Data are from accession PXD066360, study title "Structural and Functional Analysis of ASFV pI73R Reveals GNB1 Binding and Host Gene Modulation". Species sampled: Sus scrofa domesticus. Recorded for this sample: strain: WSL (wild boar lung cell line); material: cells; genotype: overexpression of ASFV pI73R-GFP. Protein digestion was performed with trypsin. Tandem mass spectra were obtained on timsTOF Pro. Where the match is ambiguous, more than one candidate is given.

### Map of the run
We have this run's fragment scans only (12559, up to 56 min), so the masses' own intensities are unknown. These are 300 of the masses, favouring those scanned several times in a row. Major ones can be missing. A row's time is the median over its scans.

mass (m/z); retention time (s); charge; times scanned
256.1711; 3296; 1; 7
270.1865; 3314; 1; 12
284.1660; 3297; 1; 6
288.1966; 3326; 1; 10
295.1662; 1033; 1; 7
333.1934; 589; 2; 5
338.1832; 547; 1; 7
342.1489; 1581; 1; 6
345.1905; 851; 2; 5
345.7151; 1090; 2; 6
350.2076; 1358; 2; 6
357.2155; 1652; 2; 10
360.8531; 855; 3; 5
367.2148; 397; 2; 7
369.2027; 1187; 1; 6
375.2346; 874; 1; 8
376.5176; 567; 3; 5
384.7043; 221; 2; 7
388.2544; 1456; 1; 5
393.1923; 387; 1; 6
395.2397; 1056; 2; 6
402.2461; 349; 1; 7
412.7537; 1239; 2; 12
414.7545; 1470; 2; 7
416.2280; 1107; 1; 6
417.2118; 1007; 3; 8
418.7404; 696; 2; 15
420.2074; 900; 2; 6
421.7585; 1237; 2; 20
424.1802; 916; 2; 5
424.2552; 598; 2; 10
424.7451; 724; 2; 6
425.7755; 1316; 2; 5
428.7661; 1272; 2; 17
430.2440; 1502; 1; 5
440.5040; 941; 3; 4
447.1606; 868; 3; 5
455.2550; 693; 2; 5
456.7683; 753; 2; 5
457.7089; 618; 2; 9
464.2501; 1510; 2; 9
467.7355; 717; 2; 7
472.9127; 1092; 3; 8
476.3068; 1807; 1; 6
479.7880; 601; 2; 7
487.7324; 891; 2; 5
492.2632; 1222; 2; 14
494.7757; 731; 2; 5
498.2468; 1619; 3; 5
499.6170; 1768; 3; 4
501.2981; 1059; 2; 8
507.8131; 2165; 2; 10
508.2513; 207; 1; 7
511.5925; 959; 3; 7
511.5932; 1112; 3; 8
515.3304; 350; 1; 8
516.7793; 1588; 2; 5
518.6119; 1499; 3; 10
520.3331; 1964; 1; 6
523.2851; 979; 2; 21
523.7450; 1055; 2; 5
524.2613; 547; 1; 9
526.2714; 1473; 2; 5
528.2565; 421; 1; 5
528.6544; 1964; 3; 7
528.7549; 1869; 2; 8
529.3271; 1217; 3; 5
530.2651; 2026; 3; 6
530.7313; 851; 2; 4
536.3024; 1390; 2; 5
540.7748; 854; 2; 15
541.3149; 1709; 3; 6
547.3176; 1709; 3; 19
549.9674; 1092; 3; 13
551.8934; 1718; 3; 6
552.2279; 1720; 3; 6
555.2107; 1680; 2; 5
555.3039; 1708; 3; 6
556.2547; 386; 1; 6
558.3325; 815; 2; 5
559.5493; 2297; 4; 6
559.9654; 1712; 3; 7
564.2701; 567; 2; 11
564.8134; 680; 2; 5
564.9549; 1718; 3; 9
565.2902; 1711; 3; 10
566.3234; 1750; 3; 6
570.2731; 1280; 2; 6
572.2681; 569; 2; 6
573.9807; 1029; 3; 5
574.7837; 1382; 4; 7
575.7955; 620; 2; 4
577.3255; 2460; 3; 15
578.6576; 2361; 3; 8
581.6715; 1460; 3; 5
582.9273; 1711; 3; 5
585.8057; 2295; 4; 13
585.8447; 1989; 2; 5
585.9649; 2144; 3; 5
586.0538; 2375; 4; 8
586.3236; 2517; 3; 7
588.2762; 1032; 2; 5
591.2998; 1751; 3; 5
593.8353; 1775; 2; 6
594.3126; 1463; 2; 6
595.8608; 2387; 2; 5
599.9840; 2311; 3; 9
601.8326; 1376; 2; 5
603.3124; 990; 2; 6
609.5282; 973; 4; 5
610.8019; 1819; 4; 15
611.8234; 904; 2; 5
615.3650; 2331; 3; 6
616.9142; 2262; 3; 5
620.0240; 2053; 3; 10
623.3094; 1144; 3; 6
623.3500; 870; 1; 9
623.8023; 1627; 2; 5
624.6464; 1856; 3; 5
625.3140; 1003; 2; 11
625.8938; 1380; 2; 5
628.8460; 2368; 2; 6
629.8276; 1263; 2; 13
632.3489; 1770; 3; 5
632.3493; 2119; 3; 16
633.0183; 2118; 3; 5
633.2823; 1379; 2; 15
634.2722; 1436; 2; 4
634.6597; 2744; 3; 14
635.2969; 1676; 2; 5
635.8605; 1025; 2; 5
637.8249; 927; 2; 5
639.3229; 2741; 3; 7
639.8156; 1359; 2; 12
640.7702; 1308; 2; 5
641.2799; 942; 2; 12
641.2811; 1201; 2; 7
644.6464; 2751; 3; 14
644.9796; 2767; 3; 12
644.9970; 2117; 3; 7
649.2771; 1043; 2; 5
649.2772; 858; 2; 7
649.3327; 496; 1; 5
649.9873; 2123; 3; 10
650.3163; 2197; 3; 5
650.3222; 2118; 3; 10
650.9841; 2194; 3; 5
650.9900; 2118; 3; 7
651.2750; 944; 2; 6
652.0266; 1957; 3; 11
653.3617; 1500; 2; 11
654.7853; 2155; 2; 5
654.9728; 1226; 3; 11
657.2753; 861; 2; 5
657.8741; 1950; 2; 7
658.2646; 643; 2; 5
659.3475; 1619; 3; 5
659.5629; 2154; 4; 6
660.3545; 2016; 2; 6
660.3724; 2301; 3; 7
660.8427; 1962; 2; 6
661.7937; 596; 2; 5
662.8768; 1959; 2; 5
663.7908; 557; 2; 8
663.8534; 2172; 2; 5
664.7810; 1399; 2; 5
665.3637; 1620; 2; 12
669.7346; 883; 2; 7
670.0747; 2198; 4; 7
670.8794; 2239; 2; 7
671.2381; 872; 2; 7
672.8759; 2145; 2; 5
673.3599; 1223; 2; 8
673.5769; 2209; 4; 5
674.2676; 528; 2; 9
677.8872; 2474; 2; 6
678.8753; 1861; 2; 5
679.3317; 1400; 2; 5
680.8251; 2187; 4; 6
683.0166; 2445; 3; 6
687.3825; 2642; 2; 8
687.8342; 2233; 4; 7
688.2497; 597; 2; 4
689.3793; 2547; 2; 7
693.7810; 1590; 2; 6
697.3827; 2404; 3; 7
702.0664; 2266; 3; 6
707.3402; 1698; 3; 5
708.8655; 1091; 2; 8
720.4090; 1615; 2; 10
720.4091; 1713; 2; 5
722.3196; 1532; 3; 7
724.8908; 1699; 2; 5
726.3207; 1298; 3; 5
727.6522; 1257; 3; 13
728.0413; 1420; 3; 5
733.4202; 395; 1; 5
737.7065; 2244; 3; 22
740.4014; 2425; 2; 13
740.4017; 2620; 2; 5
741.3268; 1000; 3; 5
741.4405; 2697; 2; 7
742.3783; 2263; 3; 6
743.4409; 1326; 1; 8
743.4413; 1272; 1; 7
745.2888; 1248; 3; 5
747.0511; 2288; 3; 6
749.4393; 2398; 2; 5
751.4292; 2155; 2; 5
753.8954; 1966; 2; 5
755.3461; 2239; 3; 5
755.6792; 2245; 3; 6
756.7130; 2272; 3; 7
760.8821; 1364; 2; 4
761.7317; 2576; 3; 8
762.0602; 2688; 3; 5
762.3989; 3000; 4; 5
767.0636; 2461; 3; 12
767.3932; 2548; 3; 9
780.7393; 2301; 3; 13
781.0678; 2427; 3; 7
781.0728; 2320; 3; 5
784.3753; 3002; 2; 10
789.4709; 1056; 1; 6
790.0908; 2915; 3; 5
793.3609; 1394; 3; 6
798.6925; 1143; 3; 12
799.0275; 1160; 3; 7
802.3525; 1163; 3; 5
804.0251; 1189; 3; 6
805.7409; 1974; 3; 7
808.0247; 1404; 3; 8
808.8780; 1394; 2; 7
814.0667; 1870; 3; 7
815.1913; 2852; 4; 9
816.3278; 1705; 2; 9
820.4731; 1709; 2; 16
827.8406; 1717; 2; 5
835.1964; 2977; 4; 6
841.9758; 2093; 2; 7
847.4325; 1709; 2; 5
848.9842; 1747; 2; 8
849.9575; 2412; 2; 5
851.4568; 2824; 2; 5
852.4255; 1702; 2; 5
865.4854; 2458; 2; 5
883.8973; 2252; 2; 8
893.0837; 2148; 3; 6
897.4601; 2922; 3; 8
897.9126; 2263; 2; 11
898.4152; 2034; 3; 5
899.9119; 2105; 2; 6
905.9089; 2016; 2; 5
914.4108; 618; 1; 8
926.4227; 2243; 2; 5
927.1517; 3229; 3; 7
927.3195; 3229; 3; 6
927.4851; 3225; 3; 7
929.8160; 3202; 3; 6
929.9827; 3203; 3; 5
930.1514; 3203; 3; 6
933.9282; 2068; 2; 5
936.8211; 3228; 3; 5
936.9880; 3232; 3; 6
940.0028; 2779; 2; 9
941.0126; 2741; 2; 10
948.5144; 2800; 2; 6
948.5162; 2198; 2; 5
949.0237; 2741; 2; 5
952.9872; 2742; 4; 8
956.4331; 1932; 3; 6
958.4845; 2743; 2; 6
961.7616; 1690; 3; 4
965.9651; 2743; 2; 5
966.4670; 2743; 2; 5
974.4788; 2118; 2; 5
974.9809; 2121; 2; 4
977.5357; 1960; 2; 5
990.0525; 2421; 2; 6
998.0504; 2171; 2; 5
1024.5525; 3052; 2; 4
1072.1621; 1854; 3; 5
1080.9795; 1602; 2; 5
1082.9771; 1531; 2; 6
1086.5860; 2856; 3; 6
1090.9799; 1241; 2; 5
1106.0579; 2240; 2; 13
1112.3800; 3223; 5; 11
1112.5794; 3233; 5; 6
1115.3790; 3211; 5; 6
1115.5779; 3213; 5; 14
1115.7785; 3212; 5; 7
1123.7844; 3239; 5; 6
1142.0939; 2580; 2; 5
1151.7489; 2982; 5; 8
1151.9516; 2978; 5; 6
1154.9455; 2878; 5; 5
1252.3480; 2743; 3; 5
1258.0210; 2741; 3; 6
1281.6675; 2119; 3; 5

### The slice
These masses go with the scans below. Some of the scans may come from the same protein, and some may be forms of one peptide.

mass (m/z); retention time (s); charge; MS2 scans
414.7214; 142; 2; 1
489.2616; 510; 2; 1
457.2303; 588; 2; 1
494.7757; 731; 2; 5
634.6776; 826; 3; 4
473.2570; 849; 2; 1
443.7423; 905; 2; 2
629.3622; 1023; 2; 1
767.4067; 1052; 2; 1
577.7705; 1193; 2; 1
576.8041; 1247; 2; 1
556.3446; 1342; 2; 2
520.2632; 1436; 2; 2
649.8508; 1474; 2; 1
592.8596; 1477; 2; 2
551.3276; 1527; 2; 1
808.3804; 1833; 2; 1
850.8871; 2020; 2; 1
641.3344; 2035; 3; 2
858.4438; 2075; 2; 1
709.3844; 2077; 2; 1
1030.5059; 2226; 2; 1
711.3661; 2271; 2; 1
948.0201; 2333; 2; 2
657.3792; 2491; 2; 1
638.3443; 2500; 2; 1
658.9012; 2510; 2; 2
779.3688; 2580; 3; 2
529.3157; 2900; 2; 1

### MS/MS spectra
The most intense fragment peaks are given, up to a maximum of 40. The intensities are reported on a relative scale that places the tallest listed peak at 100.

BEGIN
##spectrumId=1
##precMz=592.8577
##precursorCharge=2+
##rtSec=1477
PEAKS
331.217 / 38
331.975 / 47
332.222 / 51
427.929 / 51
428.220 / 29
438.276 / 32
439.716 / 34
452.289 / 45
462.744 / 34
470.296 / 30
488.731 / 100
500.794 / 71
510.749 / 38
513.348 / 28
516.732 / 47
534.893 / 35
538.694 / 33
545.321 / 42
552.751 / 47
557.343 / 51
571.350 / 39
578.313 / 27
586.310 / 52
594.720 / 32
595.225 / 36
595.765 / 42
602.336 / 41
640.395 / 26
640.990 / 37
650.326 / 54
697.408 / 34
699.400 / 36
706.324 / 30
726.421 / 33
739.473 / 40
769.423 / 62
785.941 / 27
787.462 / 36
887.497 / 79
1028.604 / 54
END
Sequence: AIITALGVDRR, almost certain, 99%
Source protein: Stalled ribosome sensor GCN1 (GCN1, A0A287B2G4)
Assignments: y2+ = 331.217 | b5-H2O+ = 452.289 | b5+ = 470.296 | y9++ = 500.794 | y4+ = 545.321 | y10++ = 557.343 | y5+ = 602.336 | b7+ = 640.395 | y6-H2O+ = 697.408 | b8+ = 739.473 | y7-NH3+ = 769.423 | y8+ = 887.497

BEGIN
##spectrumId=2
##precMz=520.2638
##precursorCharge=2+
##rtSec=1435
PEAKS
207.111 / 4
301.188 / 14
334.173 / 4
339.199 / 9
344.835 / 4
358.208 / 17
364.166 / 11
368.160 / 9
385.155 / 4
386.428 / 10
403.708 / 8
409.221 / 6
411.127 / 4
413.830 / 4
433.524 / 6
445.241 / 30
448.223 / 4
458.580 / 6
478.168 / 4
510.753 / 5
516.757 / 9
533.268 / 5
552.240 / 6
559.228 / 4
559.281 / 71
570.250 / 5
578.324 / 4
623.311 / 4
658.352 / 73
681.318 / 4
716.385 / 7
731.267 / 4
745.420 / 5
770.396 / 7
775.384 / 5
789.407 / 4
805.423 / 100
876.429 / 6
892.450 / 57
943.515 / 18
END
Sequence: FSFVNSGPGK, almost certain, 99%
Source protein: Env protein (F8S327)
Assignments: a2+ = 207.111 | y3+ = 301.188 | y4+ = 358.208 | b3-H2O+ = 364.166 | y5+ = 445.241 | int(SFVN) = 448.223 | y6+ = 559.281 | y7+ = 658.352 | y8+ = 805.423 | y9+ = 892.450

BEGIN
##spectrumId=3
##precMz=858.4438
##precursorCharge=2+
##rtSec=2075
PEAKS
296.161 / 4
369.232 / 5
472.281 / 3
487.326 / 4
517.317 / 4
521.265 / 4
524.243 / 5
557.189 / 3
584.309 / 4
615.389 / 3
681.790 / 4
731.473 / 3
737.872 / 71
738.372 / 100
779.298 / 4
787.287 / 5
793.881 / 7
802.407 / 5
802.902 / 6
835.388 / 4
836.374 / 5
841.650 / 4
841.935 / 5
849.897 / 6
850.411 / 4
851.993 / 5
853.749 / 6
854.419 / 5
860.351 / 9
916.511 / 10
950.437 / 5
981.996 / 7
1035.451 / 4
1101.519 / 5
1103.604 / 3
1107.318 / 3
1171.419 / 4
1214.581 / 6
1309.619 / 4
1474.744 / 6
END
Sequence: LQPSSASESVDQLLNK, highly likely, 90%
Source protein: Ataxin 2 (ATXN2, A0A286ZI01)
Assignments: y4+ = 487.326 | b6+ = 584.309 | y5+ = 615.389 | y14++ = 737.872 | y14++ isotope = 738.372 | y8+ = 916.511 | b11+ = 1101.519 | y14+ = 1474.744

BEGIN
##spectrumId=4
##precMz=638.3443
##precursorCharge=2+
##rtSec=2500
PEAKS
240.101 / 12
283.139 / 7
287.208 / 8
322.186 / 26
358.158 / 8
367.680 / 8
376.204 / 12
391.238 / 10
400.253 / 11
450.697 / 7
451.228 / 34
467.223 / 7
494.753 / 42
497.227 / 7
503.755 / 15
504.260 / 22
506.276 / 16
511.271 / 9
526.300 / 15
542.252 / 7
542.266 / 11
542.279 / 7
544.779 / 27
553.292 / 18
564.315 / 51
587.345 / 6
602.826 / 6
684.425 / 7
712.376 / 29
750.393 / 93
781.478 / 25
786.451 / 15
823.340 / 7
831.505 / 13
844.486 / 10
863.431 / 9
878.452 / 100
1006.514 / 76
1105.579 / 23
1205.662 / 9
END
Sequence: AVVQQWLEFR, almost certain, 99%
Source protein: Eukaryotic translation elongation factor 1 epsilon 1 (A0A8D1ELH6)
Assignments: y2+ = 322.186 | y3+ = 451.228 | y7-H2O++ = 494.753 | y7++ = 503.755 | b5+ = 526.300 | y8-NH3++ = 544.779 | y8++ = 553.292 | y4+ = 564.315 | y9++ = 602.826 | b6+ = 712.376 | y5+ = 750.393 | y6+ = 878.452 | y7+ = 1006.514 | y8+ = 1105.579

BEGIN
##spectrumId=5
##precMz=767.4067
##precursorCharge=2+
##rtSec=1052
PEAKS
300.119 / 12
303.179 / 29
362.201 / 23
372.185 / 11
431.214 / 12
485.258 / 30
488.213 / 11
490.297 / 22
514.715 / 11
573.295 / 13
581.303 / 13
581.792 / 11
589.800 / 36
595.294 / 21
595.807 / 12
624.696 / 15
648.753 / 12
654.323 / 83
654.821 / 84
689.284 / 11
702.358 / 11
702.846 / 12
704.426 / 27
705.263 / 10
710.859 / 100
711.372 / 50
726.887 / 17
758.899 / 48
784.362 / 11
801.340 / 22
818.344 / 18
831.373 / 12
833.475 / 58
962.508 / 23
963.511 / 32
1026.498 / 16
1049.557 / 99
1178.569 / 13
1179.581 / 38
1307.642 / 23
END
Sequence: IIEESEETLKNTK, almost certain, 99%
Source protein: Structural maintenance of chromosomes protein (SMC2, F1SRP0)
Assignments: y3+ = 362.201 | b4+ = 485.258 | y4+ = 490.297 | y10++ = 589.800 | y11++ = 654.323 | y11++ isotope = 654.821 | y12-NH3++ = 702.358 | y6+ = 704.426 | y12++ = 710.859 | precursor-NH3++ = 758.899 | y7+ = 833.475 | y8+ = 962.508 | b9-H2O+ = 1026.498 | y9+ = 1049.557 | y10+ = 1178.569 | y11+ = 1307.642

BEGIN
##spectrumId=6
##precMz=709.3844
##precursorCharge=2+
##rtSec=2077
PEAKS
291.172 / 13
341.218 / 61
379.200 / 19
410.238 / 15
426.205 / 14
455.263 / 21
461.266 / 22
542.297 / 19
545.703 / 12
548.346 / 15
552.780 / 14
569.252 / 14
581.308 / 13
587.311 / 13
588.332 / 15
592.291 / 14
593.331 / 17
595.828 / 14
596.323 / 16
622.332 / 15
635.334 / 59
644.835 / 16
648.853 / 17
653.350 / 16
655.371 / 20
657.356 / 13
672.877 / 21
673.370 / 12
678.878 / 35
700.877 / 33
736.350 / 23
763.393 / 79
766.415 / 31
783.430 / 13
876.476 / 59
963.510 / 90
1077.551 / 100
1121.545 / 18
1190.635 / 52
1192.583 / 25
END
Sequence: NLLNSLQSSGIGSK, almost certain, 99%
Source protein: Stalled ribosome sensor GCN1 (GCN1, A0A287B2G4)
Assignments: b3+ = 341.218 | b4+ = 455.263 | y5+ = 461.266 | b5+ = 542.297 | y12-NH3++ = 587.311 | y7+ = 635.334 | b6+ = 655.371 | precursor-NH3++ = 700.877 | y8+ = 763.393 | b7-NH3+ = 766.415 | b7+ = 783.430 | y9+ = 876.476 | y10+ = 963.510 | y11+ = 1077.551 | y12+ = 1190.635

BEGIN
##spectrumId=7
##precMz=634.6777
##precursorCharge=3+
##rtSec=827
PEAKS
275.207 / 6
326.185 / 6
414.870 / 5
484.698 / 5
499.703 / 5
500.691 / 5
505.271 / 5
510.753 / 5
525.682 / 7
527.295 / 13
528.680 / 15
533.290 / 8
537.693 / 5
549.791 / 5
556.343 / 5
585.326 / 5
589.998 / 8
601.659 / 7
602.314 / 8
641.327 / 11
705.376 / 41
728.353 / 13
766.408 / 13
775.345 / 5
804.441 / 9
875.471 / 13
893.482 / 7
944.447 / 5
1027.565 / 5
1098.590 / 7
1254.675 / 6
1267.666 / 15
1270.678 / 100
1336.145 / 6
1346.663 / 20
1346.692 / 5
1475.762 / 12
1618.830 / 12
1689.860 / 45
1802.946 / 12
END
Sequence: VLASGKPAESSAVAETEKK, almost certain, 99%
Source protein: NADH dehydrogenase [ubiquinone] 1 alpha subcomplex subunit 7 (NDUFA7, A0A8W4F7N8)
Assignments: y2+ = 275.207 | b11-H2O++ = 505.271 | b12++ = 549.791 | b6+ = 556.343 | y6+ = 705.376 | y15++ = 766.408 | y7+ = 804.441 | y8+ = 875.471 | b12+ = 1098.590 | y13+ = 1346.692 | y16+ = 1618.830 | y17+ = 1689.860 | y18+ = 1802.946

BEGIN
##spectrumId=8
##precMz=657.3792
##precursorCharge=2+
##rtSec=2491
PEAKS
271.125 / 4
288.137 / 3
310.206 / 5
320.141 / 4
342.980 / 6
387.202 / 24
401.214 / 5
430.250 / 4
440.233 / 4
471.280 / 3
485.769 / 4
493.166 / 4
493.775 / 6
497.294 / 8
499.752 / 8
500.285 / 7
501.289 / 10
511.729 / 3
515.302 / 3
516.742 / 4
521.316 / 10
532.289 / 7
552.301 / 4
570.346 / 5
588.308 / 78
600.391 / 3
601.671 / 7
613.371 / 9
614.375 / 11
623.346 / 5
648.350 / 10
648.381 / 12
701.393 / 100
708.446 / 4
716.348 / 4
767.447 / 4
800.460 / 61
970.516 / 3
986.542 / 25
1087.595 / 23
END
Sequence: LLTWVIGTASPR, highly likely, 90%
Source protein: Stalled ribosome sensor GCN1 (GCN1, A0A287B2G4)
Assignments: int(TWV) = 387.202 | y9++ = 493.775 | int(LTWV) = 500.285 | y6+ = 588.308 | b5+ = 613.371 | precursor-H2O++ = 648.381 | y7+ = 701.393 | b6-H2O+ = 708.446 | y8+ = 800.460 | y9+ = 986.542 | y10+ = 1087.595

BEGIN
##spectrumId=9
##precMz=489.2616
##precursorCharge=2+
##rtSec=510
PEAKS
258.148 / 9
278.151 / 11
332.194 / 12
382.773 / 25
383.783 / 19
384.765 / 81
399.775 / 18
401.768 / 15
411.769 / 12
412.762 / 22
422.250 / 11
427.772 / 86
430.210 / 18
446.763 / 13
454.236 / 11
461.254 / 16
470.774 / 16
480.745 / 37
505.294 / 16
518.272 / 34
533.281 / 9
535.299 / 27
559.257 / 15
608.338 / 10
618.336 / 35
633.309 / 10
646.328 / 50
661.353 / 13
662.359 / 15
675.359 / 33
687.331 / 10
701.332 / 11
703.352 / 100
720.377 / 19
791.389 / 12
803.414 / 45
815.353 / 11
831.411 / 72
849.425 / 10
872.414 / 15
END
Sequence: [Acetyl]-VYRGQGQK, more likely than not, 75%
Source protein: Uncharacterized protein (A0A8D1SEQ6), if the peptide is right
Assignments: y2-NH3+ = 258.148 | y3+ = 332.194 | b3+ = 461.254 | precursor-NH3++ = 480.745 | b4+ = 518.272 | a5+ = 618.336 | b5+ = 646.328 | a6+ = 675.359 | b6+ = 703.352 | a7+ = 803.414 | b7+ = 831.411

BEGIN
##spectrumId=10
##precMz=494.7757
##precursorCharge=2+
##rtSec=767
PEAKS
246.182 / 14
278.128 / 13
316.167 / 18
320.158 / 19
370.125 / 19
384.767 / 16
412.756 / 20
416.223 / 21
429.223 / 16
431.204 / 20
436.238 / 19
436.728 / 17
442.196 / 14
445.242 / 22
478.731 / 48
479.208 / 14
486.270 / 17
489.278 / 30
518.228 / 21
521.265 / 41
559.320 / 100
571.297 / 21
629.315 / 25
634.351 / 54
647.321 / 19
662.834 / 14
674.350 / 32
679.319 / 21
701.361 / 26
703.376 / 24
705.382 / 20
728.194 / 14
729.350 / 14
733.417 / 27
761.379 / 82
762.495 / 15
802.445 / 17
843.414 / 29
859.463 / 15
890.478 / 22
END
Sequence: VKSDPFAPK, almost certain, 98%
Source protein: Thyroid hormone receptor-associated protein 3 (THRAP3, A0A4X1VYM7)
Assignments: int(PFA) = 316.167 | y8-H2O++ = 436.238 | y8-NH3++ = 436.728 | y8++ = 445.242 | precursor-NH3++ = 486.270 | y5+ = 559.320 | b6+ = 674.350 | y7+ = 761.379

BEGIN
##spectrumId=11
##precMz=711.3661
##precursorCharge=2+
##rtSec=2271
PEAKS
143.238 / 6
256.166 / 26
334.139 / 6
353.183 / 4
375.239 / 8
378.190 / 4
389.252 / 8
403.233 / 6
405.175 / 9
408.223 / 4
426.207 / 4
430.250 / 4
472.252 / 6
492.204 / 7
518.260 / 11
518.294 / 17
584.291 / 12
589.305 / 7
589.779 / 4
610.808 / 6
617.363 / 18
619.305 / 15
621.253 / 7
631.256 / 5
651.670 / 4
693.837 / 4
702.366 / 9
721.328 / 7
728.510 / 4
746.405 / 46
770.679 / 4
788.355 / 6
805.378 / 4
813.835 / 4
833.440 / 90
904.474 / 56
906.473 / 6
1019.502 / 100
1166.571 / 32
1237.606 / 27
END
Sequence: ALAFDASEVELTR, almost certain, 99%
Source protein: CCN family member 1 (CCN1, A0A4X1UFQ6)
Assignments: b3+ = 256.166 | int(AFD) = 334.139 | a4+ = 375.239 | y3+ = 389.252 | b4+ = 403.233 | int(AFDA) = 405.175 | b5+ = 518.260 | y4+ = 518.294 | b6+ = 589.305 | y5+ = 617.363 | y11++ = 619.305 | precursor-H2O++ = 702.366 | y6+ = 746.405 | b8+ = 805.378 | y7+ = 833.440 | y8+ = 904.474 | y9+ = 1019.502 | y10+ = 1166.571 | y11+ = 1237.606

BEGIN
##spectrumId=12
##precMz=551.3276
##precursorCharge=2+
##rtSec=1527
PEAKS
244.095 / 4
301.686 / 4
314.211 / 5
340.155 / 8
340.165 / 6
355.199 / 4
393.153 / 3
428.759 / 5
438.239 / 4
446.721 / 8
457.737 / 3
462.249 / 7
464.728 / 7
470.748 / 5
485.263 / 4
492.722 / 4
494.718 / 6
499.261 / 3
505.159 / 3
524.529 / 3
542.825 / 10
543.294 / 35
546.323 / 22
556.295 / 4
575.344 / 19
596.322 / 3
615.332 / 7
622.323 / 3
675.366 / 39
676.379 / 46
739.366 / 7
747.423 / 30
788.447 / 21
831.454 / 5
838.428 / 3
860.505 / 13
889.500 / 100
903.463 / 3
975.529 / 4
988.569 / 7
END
Sequence: LVTLETGIQK, almost certain, 99%
Source protein: Pleckstrin homology-like domain family B member 1 (A0A8D0N9V3)
Assignments: b3+ = 314.211 | precursor-NH3++ = 542.825 | y5+ = 546.323 | y6+ = 675.366 | y7+ = 788.447 | y8+ = 889.500 | y9+ = 988.569

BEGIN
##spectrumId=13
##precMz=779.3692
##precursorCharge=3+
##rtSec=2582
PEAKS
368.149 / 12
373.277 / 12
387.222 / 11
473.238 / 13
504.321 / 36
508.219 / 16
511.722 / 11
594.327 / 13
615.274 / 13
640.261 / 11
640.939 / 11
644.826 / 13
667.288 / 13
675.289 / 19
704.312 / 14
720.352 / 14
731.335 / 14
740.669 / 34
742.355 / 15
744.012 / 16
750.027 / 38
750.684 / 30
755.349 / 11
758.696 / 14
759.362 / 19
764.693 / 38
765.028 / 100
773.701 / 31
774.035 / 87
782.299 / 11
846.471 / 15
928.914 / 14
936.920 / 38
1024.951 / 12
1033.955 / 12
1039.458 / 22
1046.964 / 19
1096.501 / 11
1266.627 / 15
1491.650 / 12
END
Sequence: no peptide assigned

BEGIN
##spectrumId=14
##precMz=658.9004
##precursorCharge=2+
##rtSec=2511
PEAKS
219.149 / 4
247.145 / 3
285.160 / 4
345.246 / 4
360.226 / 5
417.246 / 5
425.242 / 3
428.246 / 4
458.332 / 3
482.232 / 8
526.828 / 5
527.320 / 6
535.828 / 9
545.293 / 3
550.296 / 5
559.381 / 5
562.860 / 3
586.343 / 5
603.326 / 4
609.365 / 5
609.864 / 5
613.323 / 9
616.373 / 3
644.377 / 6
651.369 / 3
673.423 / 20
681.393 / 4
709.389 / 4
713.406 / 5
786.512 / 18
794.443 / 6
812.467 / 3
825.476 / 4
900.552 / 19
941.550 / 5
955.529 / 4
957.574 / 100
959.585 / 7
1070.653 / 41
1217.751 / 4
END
Sequence: VFIGNLNTLVVK, almost certain, 99%
Source protein: Heterogeneous nuclear ribonucleoprotein C (HNRNPC, A0A4X1UYH7)
Assignments: a2+ = 219.149 | b2+ = 247.145 | y3+ = 345.246 | b3+ = 360.226 | b4+ = 417.246 | int(NTLV) = 428.246 | y4+ = 458.332 | y10-H2O++ = 526.828 | y10-NH3++ = 527.320 | y10++ = 535.828 | y5+ = 559.381 | y11++ = 609.365 | y11++ isotope = 609.864 | b6+ = 644.377 | y6+ = 673.423 | y7+ = 786.512 | y8+ = 900.552 | b9-NH3+ = 955.529 | y9+ = 957.574 | y10+ = 1070.653

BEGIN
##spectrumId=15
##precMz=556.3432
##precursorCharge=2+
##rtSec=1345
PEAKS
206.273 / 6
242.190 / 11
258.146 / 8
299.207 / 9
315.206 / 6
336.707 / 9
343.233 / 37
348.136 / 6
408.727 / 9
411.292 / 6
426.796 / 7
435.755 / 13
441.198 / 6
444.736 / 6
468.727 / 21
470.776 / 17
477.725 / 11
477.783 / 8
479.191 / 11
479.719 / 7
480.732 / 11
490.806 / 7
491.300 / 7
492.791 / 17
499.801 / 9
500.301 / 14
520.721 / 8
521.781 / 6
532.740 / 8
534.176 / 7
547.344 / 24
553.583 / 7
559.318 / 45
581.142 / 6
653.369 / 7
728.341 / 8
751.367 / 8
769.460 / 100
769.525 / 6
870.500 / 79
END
Sequence: IKTPIPSSLR, almost certain, 98%
Source protein: Large ribosomal subunit protein uL14m (MRPL14, A0A8D0S8E3)
Assignments: b2+ = 242.190 | y6++ = 336.707 | b3+ = 343.233 | y8++ = 435.755 | y9-H2O++ = 490.806 | y9++ = 499.801 | precursor-H2O++ = 547.344 | y5+ = 559.318 | y7+ = 769.460 | y8+ = 870.500

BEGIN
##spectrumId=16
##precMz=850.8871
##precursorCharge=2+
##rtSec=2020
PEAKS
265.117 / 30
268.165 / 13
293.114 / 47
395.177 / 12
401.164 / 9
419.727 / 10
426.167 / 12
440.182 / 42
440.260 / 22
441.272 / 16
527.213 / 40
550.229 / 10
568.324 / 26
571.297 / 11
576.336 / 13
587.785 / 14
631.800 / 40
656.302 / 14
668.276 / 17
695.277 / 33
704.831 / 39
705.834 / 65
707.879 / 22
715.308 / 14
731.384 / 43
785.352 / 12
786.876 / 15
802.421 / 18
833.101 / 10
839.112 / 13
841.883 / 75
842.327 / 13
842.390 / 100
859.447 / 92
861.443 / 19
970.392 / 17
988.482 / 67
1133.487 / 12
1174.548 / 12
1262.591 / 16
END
Sequence: EYFSWEGAYQHVGK, almost certain, 99%
Source protein: Elongation factor 1-gamma (EEF1G, Q29387)
Assignments: a2+ = 265.117 | b2+ = 293.114 | b3+ = 440.182 | y4+ = 440.260 | b4+ = 527.213 | int(FSWE) = 550.229 | y5+ = 568.324 | y10++ = 587.785 | b5-H2O+ = 695.277 | y12++ = 704.831 | y6+ = 731.384 | y7+ = 802.421 | precursor-H2O++ = 841.883 | b6+ = 842.327 | precursor-H2O++ isotope = 842.390 | y8+ = 859.447 | b8+ = 970.392 | y9+ = 988.482 | y10+ = 1174.548

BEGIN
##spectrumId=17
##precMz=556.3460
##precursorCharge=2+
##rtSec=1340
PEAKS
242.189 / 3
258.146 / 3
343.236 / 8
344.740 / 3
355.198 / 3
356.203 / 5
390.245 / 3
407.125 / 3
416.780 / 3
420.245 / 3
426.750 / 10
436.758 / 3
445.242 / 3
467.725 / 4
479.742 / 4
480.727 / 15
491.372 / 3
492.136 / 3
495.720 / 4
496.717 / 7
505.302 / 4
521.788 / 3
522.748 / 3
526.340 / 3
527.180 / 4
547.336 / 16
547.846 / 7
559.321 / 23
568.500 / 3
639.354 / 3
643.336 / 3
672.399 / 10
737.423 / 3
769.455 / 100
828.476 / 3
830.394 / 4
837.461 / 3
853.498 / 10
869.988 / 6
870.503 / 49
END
The same precursor as scan 15 and at about the same time. The peaks in common include scan 15's b2+, b3+, y5+, y7+ and y8+.
Sequence: IKTPIPSSLR, highly likely, 90%
Source protein: Large ribosomal subunit protein uL14m (MRPL14, A0A8D0S8E3)
Assignments: b2+ = 242.189 | b3+ = 343.236 | y8-H2O++ = 426.750 | y4-NH3+ = 445.242 | precursor-H2O++ = 547.336 | y5+ = 559.321 | y6+ = 672.399 | y7+ = 769.455 | y8+ = 870.503

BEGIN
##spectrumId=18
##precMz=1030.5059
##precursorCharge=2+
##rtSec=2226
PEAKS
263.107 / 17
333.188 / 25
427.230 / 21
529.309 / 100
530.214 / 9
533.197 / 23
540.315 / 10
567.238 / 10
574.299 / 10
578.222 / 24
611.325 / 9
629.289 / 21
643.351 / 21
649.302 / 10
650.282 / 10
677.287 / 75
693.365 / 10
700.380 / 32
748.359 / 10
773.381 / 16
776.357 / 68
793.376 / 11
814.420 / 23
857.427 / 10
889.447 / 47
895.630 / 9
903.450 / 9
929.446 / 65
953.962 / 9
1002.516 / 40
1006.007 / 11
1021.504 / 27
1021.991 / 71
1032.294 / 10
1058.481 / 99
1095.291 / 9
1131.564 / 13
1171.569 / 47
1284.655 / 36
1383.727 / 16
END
Sequence: FDSNNVVLLEDNGNPVGTR, almost certain, 99%
Source protein: Large ribosomal subunit protein uL14m (MRPL14, A0A8D0S8E3)
Assignments: b2+ = 263.107 | y3+ = 333.188 | int(NNVV) = 427.230 | y5+ = 529.309 | b5+ = 578.222 | y6+ = 643.351 | b6+ = 677.287 | y7+ = 700.380 | a7+ = 748.359 | b7+ = 776.357 | y8+ = 814.420 | b8+ = 889.447 | y9+ = 929.446 | b9+ = 1002.516 | precursor-H2O++ = 1021.504 | precursor-NH3++ = 1021.991 | y10+ = 1058.481 | b10+ = 1131.564 | y11+ = 1171.569 | y12+ = 1284.655 | y13+ = 1383.727

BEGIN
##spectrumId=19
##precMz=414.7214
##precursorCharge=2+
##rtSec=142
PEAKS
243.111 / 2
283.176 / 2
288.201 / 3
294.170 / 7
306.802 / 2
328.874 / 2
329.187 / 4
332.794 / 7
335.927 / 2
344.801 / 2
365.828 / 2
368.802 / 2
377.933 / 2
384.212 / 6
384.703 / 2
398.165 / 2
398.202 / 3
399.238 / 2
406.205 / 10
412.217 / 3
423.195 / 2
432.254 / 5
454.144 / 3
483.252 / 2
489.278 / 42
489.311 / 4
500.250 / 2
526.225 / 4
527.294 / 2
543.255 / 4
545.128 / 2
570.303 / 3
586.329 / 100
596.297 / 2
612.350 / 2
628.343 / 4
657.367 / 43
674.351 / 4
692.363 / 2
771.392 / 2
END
Sequence: none found

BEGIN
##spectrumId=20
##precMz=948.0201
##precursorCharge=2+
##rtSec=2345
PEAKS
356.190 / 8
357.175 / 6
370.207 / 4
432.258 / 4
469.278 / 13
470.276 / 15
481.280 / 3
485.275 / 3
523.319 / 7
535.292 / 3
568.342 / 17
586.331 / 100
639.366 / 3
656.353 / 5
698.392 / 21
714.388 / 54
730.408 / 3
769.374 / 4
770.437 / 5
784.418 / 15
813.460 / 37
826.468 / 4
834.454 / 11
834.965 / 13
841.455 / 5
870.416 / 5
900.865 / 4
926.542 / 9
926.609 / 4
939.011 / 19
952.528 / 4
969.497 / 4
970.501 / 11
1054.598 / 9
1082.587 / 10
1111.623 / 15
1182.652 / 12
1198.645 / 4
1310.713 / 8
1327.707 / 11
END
Sequence: not identified

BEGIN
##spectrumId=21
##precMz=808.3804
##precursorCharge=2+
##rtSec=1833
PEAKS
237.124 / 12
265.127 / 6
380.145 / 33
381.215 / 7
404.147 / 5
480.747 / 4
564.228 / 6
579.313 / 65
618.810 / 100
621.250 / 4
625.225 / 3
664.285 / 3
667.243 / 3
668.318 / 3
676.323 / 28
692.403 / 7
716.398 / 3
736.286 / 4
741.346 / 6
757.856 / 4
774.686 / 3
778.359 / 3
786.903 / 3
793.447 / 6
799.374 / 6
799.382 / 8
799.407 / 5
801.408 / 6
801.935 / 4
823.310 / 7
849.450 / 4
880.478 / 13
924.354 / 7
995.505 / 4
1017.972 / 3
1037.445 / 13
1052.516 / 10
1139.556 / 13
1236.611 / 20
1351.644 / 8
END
Sequence: TYDPSGDSTLPTFSK, almost certain, 99%
Source protein: Nucleolar protein 58 (NOP58, A0A0B8RSI3)
Assignments: a2+ = 237.124 | b3+ = 380.145 | y3+ = 381.215 | b5+ = 564.228 | y5+ = 579.313 | y12++ = 618.810 | b6+ = 621.250 | y13++ = 676.323 | y6+ = 692.403 | b7+ = 736.286 | y14++ = 757.856 | y7+ = 793.447 | precursor-H2O++ = 799.374 | b8+ = 823.310 | y8+ = 880.478 | b9+ = 924.354 | y9+ = 995.505 | b10+ = 1037.445 | y10+ = 1052.516 | y11+ = 1139.556 | y12+ = 1236.611 | y13+ = 1351.644

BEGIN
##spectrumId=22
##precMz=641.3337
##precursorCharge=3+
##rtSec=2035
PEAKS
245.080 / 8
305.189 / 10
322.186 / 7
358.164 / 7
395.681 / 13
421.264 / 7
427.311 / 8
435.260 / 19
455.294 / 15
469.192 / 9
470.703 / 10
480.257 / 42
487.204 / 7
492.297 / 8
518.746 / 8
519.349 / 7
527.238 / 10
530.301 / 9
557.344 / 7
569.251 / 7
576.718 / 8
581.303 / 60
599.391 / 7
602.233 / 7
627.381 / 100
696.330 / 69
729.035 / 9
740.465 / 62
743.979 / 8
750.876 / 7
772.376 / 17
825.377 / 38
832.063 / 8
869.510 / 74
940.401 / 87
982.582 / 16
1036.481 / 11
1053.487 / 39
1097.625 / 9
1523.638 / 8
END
Sequence: KVAGVTAIELDEDTGTFR, almost certain, 99%
Source protein: RNA-binding protein FXR1 (FXR1, A0A8D1A521)
Assignments: b7-H2O++ = 305.189 | y2+ = 322.186 | b9++ = 435.260 | b5+ = 455.294 | y8++ = 470.703 | y4+ = 480.257 | int(ELDE) = 487.204 | y9++ = 527.238 | y5+ = 581.303 | b7+ = 627.381 | y6+ = 696.330 | b8+ = 740.465 | y7+ = 825.377 | b9+ = 869.510 | y8+ = 940.401 | b10+ = 982.582 | y9+ = 1053.487 | b11+ = 1097.625

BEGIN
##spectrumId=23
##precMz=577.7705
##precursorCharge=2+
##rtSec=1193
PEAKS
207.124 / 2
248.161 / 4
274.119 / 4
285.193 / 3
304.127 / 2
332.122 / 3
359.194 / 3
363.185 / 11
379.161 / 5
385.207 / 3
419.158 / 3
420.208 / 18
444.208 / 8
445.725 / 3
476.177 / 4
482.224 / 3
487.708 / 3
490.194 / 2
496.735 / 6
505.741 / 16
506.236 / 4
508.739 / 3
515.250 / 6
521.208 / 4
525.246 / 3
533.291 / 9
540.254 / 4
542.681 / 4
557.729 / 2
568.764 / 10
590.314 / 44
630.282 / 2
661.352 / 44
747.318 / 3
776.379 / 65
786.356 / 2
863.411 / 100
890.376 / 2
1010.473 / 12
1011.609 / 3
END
Sequence: GSFSDAGLGDTK, almost certain, 99%
Source protein: Thyroid hormone receptor-associated protein 3 (THRAP3, A0A4X1VYM7)
Assignments: y2+ = 248.161 | b3-H2O+ = 274.119 | y3+ = 363.185 | b4+ = 379.161 | y4+ = 420.208 | b5-H2O+ = 476.177 | y10-H2O++ = 496.735 | y10++ = 505.741 | y5+ = 533.291 | y11-H2O++ = 540.254 | precursor-H2O++ = 568.764 | y6+ = 590.314 | y7+ = 661.352 | y8+ = 776.379 | y9+ = 863.411 | y10+ = 1010.473

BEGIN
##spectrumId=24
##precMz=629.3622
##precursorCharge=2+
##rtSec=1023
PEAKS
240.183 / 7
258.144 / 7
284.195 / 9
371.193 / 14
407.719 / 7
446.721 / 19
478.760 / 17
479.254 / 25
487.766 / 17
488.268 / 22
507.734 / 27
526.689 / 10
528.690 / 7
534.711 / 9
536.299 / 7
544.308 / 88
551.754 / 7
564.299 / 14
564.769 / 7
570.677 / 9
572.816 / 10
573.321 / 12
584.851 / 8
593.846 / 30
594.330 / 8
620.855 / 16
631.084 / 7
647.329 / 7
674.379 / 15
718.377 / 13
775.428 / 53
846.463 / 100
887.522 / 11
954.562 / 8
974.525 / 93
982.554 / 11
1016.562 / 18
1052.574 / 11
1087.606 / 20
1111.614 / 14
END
Sequence: AVLQATLREEK, almost certain, 99%
Source protein: Aminoacyl tRNA synthase complex-interacting multifunctional protein 1 isoform b (SCYE1, B0FWK6)
Assignments: y2-H2O+ = 258.144 | b3+ = 284.195 | y8-H2O++ = 478.760 | y8-NH3++ = 479.254 | y8++ = 487.766 | y9++ = 544.308 | y10++ = 593.846 | precursor-NH3++ = 620.855 | y5+ = 674.379 | y6+ = 775.428 | y7+ = 846.463 | y8+ = 974.525 | b9+ = 982.554 | y9+ = 1087.606 | b10+ = 1111.614

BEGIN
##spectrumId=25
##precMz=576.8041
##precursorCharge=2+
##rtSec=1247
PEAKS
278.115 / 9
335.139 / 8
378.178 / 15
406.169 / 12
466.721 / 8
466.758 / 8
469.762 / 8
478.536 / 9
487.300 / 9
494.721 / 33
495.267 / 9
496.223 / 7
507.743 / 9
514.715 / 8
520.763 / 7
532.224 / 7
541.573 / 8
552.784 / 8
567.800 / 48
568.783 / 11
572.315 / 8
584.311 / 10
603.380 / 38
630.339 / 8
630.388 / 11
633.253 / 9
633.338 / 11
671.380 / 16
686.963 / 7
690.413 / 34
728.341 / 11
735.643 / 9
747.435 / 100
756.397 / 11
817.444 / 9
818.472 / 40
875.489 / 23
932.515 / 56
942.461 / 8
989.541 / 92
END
Sequence: YGGGAGSTLTIR, almost certain, 99%
Source protein: Env protein (F8S327)
Assignments: b3+ = 278.115 | b4+ = 335.139 | a5+ = 378.178 | b5+ = 406.169 | y10++ = 466.758 | y11++ = 495.267 | b7-H2O+ = 532.224 | precursor-H2O++ = 567.800 | y5+ = 603.380 | b8-H2O+ = 633.253 | y6+ = 690.413 | y7+ = 747.435 | y8+ = 818.472 | y9+ = 875.489 | y10+ = 932.515 | y11+ = 989.541

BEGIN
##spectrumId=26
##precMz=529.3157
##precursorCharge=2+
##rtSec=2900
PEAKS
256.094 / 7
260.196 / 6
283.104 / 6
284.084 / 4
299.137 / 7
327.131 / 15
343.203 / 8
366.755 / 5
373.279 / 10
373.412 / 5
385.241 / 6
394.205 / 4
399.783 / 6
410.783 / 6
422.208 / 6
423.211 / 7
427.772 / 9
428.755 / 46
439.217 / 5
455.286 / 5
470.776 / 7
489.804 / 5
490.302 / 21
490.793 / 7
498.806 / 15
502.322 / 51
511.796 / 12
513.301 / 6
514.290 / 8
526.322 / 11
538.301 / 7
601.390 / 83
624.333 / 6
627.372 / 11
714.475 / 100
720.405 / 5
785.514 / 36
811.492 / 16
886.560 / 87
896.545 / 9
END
Sequence: GSQALDIIIK, highly likely, 95%
Source protein: LIM zinc-binding domain-containing protein (A0A4X1V320)
Assignments: b3-NH3+ = 256.094 | y2+ = 260.196 | b4-NH3+ = 327.131 | y3+ = 373.279 | int(LDII) = 455.286 | y5+ = 601.390 | y6+ = 714.475 | y7+ = 785.514 | y8-NH3+ = 896.545

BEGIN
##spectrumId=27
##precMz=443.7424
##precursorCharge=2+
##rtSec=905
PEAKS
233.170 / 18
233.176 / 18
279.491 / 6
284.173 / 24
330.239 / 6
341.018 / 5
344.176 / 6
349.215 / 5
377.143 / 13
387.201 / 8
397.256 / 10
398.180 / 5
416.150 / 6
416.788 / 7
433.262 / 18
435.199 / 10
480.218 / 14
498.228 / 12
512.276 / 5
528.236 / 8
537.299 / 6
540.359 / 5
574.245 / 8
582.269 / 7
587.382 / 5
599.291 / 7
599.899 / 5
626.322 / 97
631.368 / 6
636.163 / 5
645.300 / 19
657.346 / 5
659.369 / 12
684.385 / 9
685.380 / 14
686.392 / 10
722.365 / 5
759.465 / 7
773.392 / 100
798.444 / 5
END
Sequence: LFNDIHK, almost certain, 99%
Source protein: CCN family member 1 (CCN1, A0A4X1UFQ6)
Assignments: y2+ = 284.173 | int(FND) = 377.143 | y6++ = 387.201 | y3+ = 397.256 | int(NDIH) = 480.218 | y4+ = 512.276 | y5+ = 626.322 | b6-H2O+ = 722.365 | y6+ = 773.392

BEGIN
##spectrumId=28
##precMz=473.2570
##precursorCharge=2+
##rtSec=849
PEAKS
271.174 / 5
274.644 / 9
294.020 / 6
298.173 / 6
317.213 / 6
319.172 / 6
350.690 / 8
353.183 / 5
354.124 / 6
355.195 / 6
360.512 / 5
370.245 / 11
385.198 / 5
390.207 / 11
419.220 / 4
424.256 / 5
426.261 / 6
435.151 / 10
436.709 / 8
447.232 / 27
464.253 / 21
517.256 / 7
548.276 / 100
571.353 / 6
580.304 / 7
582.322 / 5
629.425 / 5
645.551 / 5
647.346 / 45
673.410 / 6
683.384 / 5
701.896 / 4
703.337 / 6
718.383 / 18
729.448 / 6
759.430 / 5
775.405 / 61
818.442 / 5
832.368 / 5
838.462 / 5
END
Sequence: GLGAVTGASGR, almost certain, 99%
Source protein: Pleckstrin homology-like domain family B member 1 (A0A8D0N9V3)
Assignments: y6++ = 274.644 | y3+ = 319.172 | y8-H2O++ = 350.690 | y4+ = 390.207 | y5+ = 447.232 | precursor-H2O++ = 464.253 | y6+ = 548.276 | y7+ = 647.346 | y8+ = 718.383 | y9+ = 775.405

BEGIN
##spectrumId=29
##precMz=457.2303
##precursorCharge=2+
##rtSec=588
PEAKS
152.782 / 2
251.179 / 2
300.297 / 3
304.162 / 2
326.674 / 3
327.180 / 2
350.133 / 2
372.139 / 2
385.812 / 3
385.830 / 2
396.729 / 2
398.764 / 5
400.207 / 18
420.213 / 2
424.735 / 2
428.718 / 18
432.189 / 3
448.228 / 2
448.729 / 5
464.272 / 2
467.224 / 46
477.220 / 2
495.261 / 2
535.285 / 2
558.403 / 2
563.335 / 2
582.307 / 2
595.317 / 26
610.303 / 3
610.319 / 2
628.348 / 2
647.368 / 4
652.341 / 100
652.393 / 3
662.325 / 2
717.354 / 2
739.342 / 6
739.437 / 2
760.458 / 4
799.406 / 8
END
Sequence: GGFGKYER, almost certain, 99%
Source protein: RNA helicase (A0A480F0U2)
Assignments: y2+ = 304.162 | y5++ = 326.674 | y6++ = 400.207 | y7-NH3++ = 420.213 | y7++ = 428.718 | precursor-H2O++ = 448.228 | y3+ = 467.224 | a6+ = 582.307 | y4+ = 595.317 | b6+ = 610.303 | y5+ = 652.341 | b7+ = 739.342 | y6+ = 799.406

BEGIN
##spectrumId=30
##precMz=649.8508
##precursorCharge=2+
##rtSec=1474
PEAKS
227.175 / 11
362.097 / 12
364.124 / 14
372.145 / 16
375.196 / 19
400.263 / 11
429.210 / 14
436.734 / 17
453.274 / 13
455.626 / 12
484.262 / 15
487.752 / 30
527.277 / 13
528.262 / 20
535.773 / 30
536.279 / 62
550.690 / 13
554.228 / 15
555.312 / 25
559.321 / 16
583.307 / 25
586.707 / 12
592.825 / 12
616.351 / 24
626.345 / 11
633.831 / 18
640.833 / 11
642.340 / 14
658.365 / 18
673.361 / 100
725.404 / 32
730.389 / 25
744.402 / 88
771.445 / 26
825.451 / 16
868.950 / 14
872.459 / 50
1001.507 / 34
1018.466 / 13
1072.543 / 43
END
Sequence: LLAEQAGGLAAER, highly likely, 90%
Source protein: Inositol-tetrakisphosphate 1-kinase (A0A4X1SM15)
Assignments: b2+ = 227.175 | y3+ = 375.196 | y4-NH3+ = 429.210 | y9++ = 436.734 | y11-NH3++ = 528.262 | b5+ = 555.312 | y5+ = 559.321 | y6+ = 616.351 | b6+ = 626.345 | y7+ = 673.361 | y8+ = 744.402 | y9+ = 872.459 | y10+ = 1001.507 | y11+ = 1072.543

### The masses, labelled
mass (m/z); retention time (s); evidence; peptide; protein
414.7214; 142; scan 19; unassigned; -
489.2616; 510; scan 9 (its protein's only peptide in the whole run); [Acetyl]-VYRGQGQK (uncertain); Uncharacterized protein (A0A8D1SEQ6), if the peptide is right (rests on one peptide)
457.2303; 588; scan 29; GGFGKYER; RNA helicase (A0A480F0U2)
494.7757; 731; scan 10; VKSDPFAPK; THRAP3
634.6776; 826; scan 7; VLASGKPAESSAVAETEKK; NDUFA7
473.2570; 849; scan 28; GLGAVTGASGR; Pleckstrin homology-like domain family B member 1 (A0A8D0N9V3)
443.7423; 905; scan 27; LFNDIHK; CCN1
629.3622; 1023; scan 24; AVLQATLREEK; SCYE1
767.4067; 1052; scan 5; IIEESEETLKNTK; SMC2
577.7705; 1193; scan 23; GSFSDAGLGDTK; THRAP3
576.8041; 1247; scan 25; YGGGAGSTLTIR; Env protein (F8S327)
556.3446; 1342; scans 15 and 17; IKTPIPSSLR; MRPL14
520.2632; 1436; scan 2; FSFVNSGPGK; Env protein (F8S327)
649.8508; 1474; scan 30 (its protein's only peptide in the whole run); LLAEQAGGLAAER; Inositol-tetrakisphosphate 1-kinase (A0A4X1SM15) (rests on one peptide)
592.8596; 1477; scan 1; AIITALGVDRR; GCN1
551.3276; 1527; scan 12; LVTLETGIQK; Pleckstrin homology-like domain family B member 1 (A0A8D0N9V3)
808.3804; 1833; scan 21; TYDPSGDSTLPTFSK; NOP58
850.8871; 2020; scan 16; EYFSWEGAYQHVGK; EEF1G
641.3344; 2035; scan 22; KVAGVTAIELDEDTGTFR; FXR1
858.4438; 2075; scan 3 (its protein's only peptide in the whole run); LQPSSASESVDQLLNK; ATXN2 (rests on one peptide)
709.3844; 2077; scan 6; NLLNSLQSSGIGSK; GCN1
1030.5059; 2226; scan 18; FDSNNVVLLEDNGNPVGTR; MRPL14
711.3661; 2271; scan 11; ALAFDASEVELTR; CCN1
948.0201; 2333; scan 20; unassigned; -
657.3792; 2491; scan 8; LLTWVIGTASPR; GCN1
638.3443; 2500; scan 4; AVVQQWLEFR; Eukaryotic translation elongation factor 1 epsilon 1 (A0A8D1ELH6)
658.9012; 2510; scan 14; VFIGNLNTLVVK; HNRNPC
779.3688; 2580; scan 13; unassigned; -
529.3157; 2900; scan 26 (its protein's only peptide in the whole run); GSQALDIIIK; LIM zinc-binding domain-containing protein (A0A4X1V320) (rests on one peptide)

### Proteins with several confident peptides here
- Scans 1, 6 and 8: 3 peptides of Stalled ribosome sensor GCN1 (GCN1, A0A287B2G4). These scans cover residues 88-101, 1043-1054 and 1872-1882 of its 2679 residues.
- Scans 2 and 25: 2 peptides of Env protein (F8S327). These scans cover residues 156-165 and 214-225 of its 657 residues.
- Scans 10 and 23: 2 peptides of Thyroid hormone receptor-associated protein 3 (THRAP3, A0A4X1VYM7). These scans cover residues 377-397 of its 958 residues.
- Scans 11 and 27: 2 peptides of CCN family member 1 (CCN1, A0A4X1UFQ6). These scans cover residues 182-194 and 373-379 of its 382 residues.
- Scans 12 and 28: 2 peptides of Pleckstrin homology-like domain family B member 1 (A0A8D0N9V3). These scans cover residues 657-667 and 784-793 of its 1487 residues.
- Scans 15, 17 and 18: 2 peptides of Large ribosomal subunit protein uL14m (MRPL14, A0A8D0S8E3). These scans cover residues 282-310 of its 327 residues.